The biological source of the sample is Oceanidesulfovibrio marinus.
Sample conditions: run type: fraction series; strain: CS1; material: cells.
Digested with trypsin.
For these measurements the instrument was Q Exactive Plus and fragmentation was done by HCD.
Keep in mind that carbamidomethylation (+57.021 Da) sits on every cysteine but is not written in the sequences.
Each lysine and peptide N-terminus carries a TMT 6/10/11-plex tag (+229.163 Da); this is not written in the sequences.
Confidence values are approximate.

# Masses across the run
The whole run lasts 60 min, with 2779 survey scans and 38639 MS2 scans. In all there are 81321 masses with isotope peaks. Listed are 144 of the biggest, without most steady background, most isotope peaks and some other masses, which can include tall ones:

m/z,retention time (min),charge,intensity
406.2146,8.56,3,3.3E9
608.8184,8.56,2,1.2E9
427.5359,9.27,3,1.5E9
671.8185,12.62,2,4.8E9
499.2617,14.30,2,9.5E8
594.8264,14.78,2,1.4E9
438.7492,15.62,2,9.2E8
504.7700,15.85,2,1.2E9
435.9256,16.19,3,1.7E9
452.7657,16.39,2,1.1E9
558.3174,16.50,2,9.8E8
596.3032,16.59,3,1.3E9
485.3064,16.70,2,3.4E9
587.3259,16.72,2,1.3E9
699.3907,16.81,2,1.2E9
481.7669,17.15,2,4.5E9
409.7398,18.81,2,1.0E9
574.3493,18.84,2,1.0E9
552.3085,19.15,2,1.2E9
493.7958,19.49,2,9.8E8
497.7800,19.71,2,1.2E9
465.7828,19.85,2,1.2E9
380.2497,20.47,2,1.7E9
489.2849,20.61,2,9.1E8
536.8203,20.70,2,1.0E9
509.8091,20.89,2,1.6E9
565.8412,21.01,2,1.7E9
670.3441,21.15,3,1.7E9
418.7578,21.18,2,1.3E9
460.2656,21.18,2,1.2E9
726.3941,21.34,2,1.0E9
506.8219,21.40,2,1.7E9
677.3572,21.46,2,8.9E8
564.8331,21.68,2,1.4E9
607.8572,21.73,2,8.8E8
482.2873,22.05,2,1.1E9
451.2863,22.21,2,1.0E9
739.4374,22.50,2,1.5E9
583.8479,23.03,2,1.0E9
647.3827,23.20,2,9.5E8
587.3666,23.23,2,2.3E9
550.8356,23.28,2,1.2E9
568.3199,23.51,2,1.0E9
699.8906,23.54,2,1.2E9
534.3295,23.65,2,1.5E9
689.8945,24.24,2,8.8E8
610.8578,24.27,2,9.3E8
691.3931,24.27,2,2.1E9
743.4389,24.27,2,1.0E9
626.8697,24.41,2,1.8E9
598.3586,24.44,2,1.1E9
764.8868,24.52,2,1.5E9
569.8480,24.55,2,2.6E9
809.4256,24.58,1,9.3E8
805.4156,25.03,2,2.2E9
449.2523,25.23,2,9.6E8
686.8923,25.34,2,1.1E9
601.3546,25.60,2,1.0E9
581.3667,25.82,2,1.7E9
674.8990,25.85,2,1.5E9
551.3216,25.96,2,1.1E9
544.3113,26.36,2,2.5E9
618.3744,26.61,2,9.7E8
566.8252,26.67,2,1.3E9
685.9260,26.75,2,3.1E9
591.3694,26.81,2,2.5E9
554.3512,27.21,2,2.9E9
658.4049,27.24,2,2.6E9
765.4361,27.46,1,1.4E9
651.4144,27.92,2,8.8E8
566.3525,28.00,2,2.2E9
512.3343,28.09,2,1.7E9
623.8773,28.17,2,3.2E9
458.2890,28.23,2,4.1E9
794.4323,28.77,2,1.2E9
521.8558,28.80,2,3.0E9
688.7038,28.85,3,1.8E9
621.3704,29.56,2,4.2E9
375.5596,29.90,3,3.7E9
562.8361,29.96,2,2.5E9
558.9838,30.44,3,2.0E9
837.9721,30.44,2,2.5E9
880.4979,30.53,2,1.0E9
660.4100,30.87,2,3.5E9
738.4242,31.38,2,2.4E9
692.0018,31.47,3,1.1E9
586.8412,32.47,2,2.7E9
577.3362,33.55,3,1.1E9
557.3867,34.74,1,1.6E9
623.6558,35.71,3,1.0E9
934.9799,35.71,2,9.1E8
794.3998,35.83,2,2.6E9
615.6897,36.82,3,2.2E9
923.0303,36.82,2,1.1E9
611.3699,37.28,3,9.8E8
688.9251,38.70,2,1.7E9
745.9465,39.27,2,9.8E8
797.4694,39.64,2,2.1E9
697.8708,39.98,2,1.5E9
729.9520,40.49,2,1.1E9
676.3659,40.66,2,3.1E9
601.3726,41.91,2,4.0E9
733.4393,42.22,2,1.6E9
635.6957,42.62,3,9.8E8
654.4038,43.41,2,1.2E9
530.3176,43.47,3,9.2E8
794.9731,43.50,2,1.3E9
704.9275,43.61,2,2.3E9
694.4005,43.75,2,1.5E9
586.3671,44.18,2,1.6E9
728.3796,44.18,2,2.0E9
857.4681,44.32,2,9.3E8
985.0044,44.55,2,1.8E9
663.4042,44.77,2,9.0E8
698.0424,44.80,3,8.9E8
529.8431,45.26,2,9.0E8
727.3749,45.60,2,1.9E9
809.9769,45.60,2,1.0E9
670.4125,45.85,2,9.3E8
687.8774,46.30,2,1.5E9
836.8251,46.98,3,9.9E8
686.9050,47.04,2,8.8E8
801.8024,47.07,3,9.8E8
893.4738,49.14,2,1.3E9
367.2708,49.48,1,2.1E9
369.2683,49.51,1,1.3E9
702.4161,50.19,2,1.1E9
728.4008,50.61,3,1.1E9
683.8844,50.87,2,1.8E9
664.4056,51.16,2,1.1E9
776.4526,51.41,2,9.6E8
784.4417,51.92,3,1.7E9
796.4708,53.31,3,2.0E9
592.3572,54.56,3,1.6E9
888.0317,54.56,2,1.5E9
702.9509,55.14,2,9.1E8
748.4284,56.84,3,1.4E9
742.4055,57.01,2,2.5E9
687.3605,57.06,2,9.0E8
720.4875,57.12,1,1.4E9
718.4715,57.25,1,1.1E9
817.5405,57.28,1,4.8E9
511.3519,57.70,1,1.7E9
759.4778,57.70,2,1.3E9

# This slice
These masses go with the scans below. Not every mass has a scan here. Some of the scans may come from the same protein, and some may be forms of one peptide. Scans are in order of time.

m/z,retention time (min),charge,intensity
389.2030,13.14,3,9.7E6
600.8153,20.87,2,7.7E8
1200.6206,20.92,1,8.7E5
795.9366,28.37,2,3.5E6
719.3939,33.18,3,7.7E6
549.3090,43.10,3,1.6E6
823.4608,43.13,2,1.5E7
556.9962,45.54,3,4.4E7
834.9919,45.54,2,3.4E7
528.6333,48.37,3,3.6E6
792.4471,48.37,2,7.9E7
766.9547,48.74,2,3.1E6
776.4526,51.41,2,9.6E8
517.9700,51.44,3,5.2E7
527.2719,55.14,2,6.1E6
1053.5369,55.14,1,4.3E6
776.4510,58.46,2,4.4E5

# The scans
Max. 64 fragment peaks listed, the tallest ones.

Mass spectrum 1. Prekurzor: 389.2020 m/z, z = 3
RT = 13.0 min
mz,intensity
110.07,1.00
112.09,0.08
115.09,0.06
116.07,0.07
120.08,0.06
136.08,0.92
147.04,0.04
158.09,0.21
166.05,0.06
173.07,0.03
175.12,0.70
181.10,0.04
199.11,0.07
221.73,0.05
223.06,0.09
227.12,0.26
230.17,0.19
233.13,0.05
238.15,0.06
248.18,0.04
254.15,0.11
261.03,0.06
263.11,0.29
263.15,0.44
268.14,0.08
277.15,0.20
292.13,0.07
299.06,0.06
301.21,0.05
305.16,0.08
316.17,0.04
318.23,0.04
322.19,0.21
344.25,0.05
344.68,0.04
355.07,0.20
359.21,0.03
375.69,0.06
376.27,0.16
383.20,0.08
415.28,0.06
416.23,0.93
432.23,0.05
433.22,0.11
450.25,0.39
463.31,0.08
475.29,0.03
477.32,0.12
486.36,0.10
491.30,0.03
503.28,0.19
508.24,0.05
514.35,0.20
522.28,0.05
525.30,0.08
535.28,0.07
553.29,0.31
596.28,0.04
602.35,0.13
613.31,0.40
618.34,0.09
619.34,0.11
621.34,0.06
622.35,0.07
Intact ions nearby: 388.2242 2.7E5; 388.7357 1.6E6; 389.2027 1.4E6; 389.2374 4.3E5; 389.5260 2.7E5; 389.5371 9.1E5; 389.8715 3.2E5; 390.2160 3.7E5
Rank 1: EMPEQFR, 0.55
Source protein: HDOD domain-containing protein (DQK91_12115, A0A6P1ZFJ6), if the peptide is right
Explained peaks:
y1 175.12
y2 322.19
y3 450.25
b1 359.21
y1-NH3 158.09
y2-NH3 305.16
y3-H2O 432.23
y3-NH3 433.22
precursor-H2O³⁺ 383.20
immonium R-NH3 112.09
immonium F 120.08
tag ion 230.17

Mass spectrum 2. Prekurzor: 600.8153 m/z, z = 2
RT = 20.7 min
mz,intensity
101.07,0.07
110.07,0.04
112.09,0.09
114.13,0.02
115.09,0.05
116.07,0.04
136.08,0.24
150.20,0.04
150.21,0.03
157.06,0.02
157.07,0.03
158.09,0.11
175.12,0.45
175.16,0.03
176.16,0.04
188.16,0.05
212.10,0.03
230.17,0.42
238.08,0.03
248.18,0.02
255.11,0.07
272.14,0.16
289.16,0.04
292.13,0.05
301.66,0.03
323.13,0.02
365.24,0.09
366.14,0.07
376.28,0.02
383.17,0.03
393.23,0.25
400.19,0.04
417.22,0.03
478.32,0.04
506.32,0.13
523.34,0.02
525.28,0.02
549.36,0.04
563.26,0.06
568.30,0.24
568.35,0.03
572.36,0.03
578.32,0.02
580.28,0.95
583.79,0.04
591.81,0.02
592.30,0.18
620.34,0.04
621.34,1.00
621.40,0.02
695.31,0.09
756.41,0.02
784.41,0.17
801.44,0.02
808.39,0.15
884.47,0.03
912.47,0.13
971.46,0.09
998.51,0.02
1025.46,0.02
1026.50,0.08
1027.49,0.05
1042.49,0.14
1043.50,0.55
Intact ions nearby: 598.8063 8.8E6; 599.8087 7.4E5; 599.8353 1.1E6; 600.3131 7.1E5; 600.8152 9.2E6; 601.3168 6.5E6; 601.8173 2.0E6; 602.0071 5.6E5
Rank 1: YLDYQNR, 0.99
Source protein: Superoxide dismutase (E8L03_16435, A0ABX6NL54)
Explained peaks:
y1 175.12
y2 289.16
y3 417.22
y4 580.28
y5 695.31
y6 808.39
b1 393.23
b2 506.32
b3 621.34
b4 784.41
b5 912.47
b6 1026.50
y1-NH3 158.09
y2-NH3 272.14
y3-NH3 400.19
y4-NH3 563.26
a1 365.24
a2 478.32
a4 756.41
a5 884.47
a6 998.51
precursor-H2O²⁺ 591.81
precursor-NH3²⁺ 592.30
YQ internal 292.13
immonium Q 101.07
immonium R-NH3 112.09
immonium Y 136.08
tag ion 230.17

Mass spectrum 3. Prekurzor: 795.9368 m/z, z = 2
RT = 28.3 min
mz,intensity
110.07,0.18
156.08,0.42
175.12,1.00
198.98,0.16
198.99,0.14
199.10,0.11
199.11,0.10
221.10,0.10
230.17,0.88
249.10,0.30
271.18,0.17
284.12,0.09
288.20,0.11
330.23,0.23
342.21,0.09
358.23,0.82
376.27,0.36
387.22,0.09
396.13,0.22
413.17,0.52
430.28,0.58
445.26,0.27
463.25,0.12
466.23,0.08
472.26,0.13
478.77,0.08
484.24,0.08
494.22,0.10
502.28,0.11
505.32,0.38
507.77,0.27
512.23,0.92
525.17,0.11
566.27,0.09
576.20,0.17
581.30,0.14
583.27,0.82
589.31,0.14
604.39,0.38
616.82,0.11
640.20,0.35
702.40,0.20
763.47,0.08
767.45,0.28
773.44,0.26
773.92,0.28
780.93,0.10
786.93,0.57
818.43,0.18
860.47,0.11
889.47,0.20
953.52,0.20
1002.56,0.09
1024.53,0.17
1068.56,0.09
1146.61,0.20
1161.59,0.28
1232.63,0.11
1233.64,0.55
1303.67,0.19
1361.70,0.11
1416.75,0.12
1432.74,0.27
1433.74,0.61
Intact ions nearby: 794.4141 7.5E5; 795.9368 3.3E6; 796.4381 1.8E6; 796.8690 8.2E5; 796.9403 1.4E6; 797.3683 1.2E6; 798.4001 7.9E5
Rank 1: QSGSLASTAEAAIR, 0.99
Source protein: ADP-ribosylglycohydrolase family protein (E8L03_07430, A0ABX6NDX8)
Explained peaks:
y1 175.12
y2 288.20
y4 430.28
y8 818.43
y9 889.47
y10 1002.56
y12 1146.61
y13 1233.64
b1 358.23
b2 445.26
b3 502.28
b4 589.31
b5 702.40
b6 773.44
b7 860.47
b10 1161.59
b11 1232.63
b12 1303.67
b13 1416.75
y2-NH3 271.18
y3-NH3 342.21
a1 330.23
precursor-H2O²⁺ 786.93
tag ion 230.17

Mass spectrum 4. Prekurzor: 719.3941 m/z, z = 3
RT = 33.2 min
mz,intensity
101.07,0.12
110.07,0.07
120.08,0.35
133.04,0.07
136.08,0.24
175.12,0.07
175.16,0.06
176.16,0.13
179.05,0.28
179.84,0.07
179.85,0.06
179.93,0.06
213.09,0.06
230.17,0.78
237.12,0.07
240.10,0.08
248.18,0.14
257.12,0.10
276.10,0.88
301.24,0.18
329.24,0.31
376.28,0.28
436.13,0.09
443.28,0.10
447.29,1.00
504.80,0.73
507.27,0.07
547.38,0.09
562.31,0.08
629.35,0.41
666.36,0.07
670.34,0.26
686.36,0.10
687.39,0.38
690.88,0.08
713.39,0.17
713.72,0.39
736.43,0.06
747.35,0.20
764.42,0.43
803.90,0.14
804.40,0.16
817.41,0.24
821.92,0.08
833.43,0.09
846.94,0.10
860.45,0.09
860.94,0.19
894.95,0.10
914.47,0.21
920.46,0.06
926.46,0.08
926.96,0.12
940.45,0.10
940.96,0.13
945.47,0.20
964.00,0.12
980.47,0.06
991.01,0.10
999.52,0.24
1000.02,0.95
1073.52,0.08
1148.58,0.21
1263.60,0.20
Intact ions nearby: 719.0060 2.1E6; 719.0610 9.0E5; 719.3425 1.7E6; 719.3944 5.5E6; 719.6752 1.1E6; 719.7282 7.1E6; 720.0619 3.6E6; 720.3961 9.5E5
Rank 1: VNADFGSLDDCKK, 0.99
Source protein: Superoxide dismutase (E8L03_16435, A0ABX6NL54)
Explained peaks:
y1 376.28
y3²⁺ 447.29
y4²⁺ 504.80
y5²⁺ 562.31
y8²⁺ 690.88
y9²⁺ 764.42
y10²⁺ 821.92
y12²⁺ 914.47
b1 329.24
b2 443.28
b4 629.35
b6 833.43
b7 920.46
b9 1148.58
b10 1263.60
a1 301.24
precursor-H2O³⁺ 713.39
precursor-NH3³⁺ 713.72
immonium F 120.08
immonium C(cam) 133.04
tag ion 230.17

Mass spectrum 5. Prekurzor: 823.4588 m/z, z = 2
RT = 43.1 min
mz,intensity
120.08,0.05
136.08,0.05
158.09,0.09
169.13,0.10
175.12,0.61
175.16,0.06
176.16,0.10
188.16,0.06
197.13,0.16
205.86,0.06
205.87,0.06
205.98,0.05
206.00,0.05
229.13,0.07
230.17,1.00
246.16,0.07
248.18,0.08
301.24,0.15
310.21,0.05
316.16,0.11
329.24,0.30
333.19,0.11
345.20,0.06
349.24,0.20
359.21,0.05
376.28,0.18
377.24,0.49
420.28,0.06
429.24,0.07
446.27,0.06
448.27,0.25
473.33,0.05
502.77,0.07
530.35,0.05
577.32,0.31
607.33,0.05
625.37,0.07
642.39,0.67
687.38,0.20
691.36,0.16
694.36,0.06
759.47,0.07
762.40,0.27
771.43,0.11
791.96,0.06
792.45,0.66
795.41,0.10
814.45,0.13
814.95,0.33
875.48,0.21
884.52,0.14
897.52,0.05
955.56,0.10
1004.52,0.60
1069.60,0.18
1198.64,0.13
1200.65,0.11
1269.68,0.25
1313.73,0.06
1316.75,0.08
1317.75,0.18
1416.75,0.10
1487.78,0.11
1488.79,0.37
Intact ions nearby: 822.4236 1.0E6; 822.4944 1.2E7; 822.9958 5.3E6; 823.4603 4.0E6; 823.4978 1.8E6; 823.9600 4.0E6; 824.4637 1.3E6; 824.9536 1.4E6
Rank 1: FAENALEPVISAR, 0.99
Source protein: Superoxide dismutase (E8L03_16435, A0ABX6NL54)
Explained peaks:
y1 175.12
y2 246.16
y3 333.19
y4 446.27
y6 642.39
y7 771.43
y8 884.52
y9 955.56
y10 1069.60
y11 1198.64
y12 1269.68
b1 377.24
b2 448.27
b3 577.32
b4 691.36
b5 762.40
b6 875.48
b7 1004.52
b9 1200.65
b10 1313.73
y1-NH3 158.09
y2-NH3 229.13
y3-NH3 316.16
y4-NH3 429.24
y6-NH3 625.37
a1 349.24
a2 420.28
precursor-H2O²⁺ 814.45
precursor-NH3²⁺ 814.95
PV-CO internal 169.13
PV internal 197.13
PVI internal 310.21
immonium F 120.08
tag ion 230.17

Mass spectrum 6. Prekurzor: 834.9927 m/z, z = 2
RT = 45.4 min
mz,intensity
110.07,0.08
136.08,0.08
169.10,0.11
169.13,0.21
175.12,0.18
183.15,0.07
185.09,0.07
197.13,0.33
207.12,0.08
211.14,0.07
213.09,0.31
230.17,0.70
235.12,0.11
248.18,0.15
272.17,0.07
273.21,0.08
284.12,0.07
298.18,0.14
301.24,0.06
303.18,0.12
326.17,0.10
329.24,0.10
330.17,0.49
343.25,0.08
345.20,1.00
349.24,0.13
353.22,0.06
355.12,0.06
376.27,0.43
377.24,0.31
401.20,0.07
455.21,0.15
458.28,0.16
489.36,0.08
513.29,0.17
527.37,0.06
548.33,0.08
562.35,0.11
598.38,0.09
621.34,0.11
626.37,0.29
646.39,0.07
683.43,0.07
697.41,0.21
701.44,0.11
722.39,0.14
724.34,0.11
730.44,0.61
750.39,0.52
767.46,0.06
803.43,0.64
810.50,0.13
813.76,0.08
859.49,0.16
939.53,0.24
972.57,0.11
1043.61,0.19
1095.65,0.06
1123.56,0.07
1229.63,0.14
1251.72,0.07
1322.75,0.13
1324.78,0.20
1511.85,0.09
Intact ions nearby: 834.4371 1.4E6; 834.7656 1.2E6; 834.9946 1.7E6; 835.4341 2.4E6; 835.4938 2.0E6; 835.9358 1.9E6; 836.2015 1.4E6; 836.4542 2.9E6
Rank 1: DPAIAIEPAWK, 0.99
Source protein: ADP-ribosylglycohydrolase family protein (E8L03_07430, A0ABX6NDX8)
Explained peaks:
y1 376.27
y2 562.35
y4 730.44
y5 859.49
y6 972.57
y7 1043.61
y10 1324.78
b1 345.20
b3 513.29
b4 626.37
b5 697.41
b6 810.50
b7 939.53
a4 598.38
PAIA internal 353.22
tag ion 230.17

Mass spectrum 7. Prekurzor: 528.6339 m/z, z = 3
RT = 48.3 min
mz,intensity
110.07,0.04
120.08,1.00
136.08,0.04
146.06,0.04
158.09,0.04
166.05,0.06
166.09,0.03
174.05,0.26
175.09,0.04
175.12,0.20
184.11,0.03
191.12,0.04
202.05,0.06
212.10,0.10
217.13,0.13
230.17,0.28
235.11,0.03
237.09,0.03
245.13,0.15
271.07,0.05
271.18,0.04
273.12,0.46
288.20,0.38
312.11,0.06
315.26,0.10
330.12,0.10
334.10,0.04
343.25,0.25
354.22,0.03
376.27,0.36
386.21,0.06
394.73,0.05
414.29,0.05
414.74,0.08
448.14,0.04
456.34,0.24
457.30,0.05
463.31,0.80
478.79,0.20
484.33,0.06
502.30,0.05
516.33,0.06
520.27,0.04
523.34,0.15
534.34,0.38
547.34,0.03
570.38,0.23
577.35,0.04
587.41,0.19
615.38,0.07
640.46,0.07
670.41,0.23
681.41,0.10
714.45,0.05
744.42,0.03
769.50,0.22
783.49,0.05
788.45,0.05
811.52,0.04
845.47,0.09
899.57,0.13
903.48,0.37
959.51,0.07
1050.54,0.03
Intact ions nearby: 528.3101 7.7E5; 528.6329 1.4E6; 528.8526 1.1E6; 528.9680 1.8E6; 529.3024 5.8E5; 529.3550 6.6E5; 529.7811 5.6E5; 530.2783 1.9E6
Rank 1: LINW[Dioxidation]DFASK, 0.90
Source protein: Superoxide dismutase (E8L03_16435, A0ABX6NL54)
Explained peaks:
y1 376.27
y2 463.31
y3 534.34
y4 681.41
b1 343.25
b2 456.34
b3 570.38
b4 788.45
b5 903.48
b6 1050.54
y3-H2O 516.33
a1 315.26
W[Dioxidation]D internal 334.10
NW[Dioxidation]D internal 448.14
immonium F 120.08
tag ion 230.17

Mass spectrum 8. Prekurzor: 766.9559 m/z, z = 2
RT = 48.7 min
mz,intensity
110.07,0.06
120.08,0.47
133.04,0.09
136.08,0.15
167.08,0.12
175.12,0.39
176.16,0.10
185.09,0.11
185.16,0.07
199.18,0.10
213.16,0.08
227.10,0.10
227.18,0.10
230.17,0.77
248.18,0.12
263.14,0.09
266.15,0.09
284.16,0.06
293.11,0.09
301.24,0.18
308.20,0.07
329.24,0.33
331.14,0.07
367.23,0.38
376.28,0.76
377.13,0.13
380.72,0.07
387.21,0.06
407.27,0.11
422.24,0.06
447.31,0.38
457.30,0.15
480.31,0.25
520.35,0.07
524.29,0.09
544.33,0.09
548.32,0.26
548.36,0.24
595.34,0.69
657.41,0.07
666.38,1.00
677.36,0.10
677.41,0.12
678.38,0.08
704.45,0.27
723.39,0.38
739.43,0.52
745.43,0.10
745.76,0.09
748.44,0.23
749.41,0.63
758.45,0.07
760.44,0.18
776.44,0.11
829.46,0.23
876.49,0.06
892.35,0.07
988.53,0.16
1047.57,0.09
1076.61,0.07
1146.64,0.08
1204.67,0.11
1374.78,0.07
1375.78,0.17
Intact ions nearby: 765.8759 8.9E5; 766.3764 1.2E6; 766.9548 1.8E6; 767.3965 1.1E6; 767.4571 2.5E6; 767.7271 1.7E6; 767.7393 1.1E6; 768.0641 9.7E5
Rank 1: VQSIGDFAVIVR, 0.99
Source protein: Mechanosensitive ion channel (E8L03_09380, A0ABX6NEW4)
Explained peaks:
y1 175.12
y6 704.45
y8 876.49
y10 1076.61
y11 1204.67
b1 329.24
b2 457.30
b3 544.33
b4 657.41
b6 829.46
b8 1047.57
b9 1146.64
a1 301.24
precursor-NH3²⁺ 758.45
immonium F 120.08
tag ion 230.17

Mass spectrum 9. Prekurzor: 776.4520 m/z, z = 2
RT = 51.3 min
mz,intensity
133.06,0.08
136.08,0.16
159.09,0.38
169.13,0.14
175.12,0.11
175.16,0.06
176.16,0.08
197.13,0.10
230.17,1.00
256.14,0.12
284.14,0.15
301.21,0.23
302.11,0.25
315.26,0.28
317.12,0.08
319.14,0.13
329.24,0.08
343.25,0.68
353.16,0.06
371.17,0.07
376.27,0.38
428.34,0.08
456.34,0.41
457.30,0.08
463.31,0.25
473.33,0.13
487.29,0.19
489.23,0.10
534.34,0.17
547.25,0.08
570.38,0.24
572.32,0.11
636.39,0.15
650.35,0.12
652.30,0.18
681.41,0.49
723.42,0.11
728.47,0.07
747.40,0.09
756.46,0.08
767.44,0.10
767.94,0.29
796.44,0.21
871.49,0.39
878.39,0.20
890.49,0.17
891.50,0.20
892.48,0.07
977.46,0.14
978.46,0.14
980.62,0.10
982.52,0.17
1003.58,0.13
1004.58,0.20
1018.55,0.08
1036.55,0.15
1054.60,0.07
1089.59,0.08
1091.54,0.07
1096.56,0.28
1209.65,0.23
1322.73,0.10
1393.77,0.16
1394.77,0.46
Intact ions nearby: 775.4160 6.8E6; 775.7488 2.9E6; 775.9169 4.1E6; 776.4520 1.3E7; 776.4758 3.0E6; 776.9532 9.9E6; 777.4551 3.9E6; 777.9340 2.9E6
Against scan 7, the neutral mass is about 31.99 Da lighter. The peaks in common include scan 7's b1, b2, b3, y1, y2, y3 and y4. Shifted by that mass: that scan's b4 to 756.46, b5 to 871.49, b6 to 1018.55.
Rank 1: LINWDFASK, 0.99
Source protein: Superoxide dismutase (E8L03_16435, A0ABX6NL54)
Explained peaks:
y1 376.27
y2 463.31
y3 534.34
y4 681.41
y5 796.44
y6 982.52
y7 1096.56
y8 1209.65
b1 343.25
b2 456.34
b3 570.38
b4 756.46
b5 871.49
b6 1018.55
b7 1089.59
a1 315.26
a2 428.34
a4 728.47
precursor-H2O²⁺ 767.44
precursor-NH3²⁺ 767.94
WD internal 302.11
immonium W 159.09
tag ion 230.17

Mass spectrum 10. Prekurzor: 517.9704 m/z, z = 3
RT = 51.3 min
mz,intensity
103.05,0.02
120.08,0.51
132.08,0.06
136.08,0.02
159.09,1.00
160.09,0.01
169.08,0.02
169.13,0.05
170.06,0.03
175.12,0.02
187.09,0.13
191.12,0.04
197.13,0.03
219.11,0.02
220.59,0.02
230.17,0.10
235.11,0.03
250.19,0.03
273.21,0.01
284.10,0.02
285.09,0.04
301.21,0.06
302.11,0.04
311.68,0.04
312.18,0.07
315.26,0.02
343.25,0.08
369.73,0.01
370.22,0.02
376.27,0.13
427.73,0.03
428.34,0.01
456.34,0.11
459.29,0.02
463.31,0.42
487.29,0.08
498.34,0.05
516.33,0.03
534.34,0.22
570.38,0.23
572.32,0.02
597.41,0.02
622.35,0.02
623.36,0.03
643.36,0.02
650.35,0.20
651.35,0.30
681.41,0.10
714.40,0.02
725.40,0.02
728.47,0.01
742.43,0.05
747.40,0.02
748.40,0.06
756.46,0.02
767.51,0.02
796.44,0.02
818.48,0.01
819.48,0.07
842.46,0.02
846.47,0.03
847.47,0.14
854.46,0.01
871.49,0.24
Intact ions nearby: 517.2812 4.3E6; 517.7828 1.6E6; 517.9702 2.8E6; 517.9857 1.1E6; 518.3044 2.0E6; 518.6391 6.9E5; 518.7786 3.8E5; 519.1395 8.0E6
Same neutral mass as scan 9, at another charge and at about the same time. Shared peaks include scan 9's b3, b4, b5, y1, y2, y3, y4 and y5.
Rank 1: LINWDFASK, 0.99
Source protein: Superoxide dismutase (E8L03_16435, A0ABX6NL54)
Explained peaks:
y1 376.27
y2 463.31
y3 534.34
y4 681.41
y5 796.44
b1 343.25
b2 456.34
b3 570.38
b4 756.46
b5 871.49
y3-H2O 516.33
b5-NH3 854.46
a1 315.26
a2 428.34
a4 728.47
FA-CO internal 191.12
FA internal 219.11
WD internal 302.11
immonium F 120.08
immonium W 159.09
tag ion 230.17

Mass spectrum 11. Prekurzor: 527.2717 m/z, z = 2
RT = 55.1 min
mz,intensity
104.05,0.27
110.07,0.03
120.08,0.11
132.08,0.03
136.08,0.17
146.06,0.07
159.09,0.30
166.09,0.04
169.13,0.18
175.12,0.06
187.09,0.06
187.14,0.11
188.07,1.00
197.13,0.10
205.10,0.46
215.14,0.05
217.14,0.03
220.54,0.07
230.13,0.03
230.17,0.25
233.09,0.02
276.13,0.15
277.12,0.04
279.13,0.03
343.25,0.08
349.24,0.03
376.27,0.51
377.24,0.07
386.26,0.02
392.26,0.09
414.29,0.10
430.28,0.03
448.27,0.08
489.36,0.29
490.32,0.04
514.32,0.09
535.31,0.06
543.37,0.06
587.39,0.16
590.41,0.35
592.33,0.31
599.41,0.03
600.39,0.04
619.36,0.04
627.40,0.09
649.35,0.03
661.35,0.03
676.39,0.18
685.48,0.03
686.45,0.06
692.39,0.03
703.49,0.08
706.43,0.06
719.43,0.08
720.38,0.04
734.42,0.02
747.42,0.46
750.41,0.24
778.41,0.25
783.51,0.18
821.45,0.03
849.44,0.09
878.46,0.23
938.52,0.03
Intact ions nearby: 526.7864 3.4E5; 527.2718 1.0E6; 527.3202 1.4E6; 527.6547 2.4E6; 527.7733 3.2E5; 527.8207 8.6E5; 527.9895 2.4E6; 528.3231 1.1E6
Rank 1: FASGWAW, 0.99
Source protein: Superoxide dismutase (E8L03_16435, A0ABX6NL54)
Explained peaks:
y1 205.10
y2 276.13
b1 377.24
b2 448.27
b3 535.31
b4 592.33
b5 778.41
b6 849.44
y1-H2O 187.09
a1 349.24
a5 750.41
a6 821.45
immonium F 120.08
immonium W 159.09
tag ion 230.17

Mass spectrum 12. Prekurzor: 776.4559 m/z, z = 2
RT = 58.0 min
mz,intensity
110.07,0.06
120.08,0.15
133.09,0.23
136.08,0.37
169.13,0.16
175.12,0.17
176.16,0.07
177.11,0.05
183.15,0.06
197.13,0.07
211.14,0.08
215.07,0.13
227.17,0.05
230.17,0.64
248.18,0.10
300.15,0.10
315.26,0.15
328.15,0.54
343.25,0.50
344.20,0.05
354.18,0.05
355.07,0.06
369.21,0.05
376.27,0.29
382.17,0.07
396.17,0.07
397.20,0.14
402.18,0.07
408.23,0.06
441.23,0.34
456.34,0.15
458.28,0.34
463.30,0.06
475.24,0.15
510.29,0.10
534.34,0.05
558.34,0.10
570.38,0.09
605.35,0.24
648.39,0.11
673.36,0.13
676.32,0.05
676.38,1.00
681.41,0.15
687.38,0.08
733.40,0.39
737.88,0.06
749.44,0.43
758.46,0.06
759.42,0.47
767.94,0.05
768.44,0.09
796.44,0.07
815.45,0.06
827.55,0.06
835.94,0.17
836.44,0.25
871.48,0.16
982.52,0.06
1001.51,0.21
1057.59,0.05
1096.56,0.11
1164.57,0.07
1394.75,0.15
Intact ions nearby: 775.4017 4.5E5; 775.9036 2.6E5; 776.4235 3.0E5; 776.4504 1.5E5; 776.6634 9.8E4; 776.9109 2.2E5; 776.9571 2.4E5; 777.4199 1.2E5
Same precursor as scan 9, but 7 min later. Recurring here: scan 9's b5, y1, y2, y3, y4, y5, y6 and y7.
Rank 1: LINWDFASK, 0.90
Source protein: Superoxide dismutase (E8L03_16435, A0ABX6NL54)
Explained peaks:
y1 376.27
y2 463.30
y3 534.34
y4 681.41
y5 796.44
y6 982.52
y7 1096.56
b1 343.25
b2 456.34
b3 570.38
b5 871.48
b6-NH3 1001.51
a1 315.26
precursor-NH3²⁺ 767.94
immonium F 120.08
tag ion 230.17
precursor-NH3²⁺+i 768.44
Probably co-isolated: LSQEQADYIGVPVEGPFKPDHYR (4+), giving y1 175.12, y3 475.24, b3 558.34, b4 687.38, b5 815.45, b8 1164.57

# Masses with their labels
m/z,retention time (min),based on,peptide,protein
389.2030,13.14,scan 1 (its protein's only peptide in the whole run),EMPEQFR (uncertain),"HDOD domain-containing protein (A0A6P1ZFJ6), if the peptide is right (rests on one peptide)"
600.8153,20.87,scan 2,YLDYQNR,Superoxide dismutase (A0ABX6NL54)
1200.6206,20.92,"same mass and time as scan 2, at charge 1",YLDYQNR,Superoxide dismutase (A0ABX6NL54)
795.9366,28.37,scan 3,QSGSLASTAEAAIR,ADP-ribosylglycohydrolase family protein (A0ABX6NDX8)
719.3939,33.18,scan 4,VNADFGSLDDCKK,Superoxide dismutase (A0ABX6NL54)
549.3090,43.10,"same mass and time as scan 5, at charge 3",FAENALEPVISAR,Superoxide dismutase (A0ABX6NL54)
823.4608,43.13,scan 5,FAENALEPVISAR,Superoxide dismutase (A0ABX6NL54)
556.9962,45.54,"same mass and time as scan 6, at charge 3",DPAIAIEPAWK,ADP-ribosylglycohydrolase family protein (A0ABX6NDX8)
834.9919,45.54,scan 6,DPAIAIEPAWK,ADP-ribosylglycohydrolase family protein (A0ABX6NDX8)
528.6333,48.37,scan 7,LINW[Dioxidation]DFASK,Superoxide dismutase (A0ABX6NL54)
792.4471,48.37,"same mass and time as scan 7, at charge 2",LINW[Dioxidation]DFASK,Superoxide dismutase (A0ABX6NL54)
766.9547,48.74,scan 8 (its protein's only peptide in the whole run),VQSIGDFAVIVR,Mechanosensitive ion channel (A0ABX6NEW4) (rests on one peptide)
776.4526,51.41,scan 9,LINWDFASK,Superoxide dismutase (A0ABX6NL54)
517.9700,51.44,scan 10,LINWDFASK,Superoxide dismutase (A0ABX6NL54)
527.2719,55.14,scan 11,FASGWAW,Superoxide dismutase (A0ABX6NL54)
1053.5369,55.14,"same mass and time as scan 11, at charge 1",FASGWAW,Superoxide dismutase (A0ABX6NL54)
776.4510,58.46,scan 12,LINWDFASK,Superoxide dismutase (A0ABX6NL54)

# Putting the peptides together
- Scans 2, 4, 5, 7, 9, 10, 11 and 12: 5 peptides of Superoxide dismutase (E8L03_16435, A0ABX6NL54). These scans cover residues 51-63, 142-154, 164-170, 208-214 and 226-234 of its 239 residues.
- Scans 3 and 6: 2 peptides of ADP-ribosylglycohydrolase family protein (E8L03_07430, A0ABX6NDX8). These scans cover residues 129-142 and 241-251 of its 340 residues.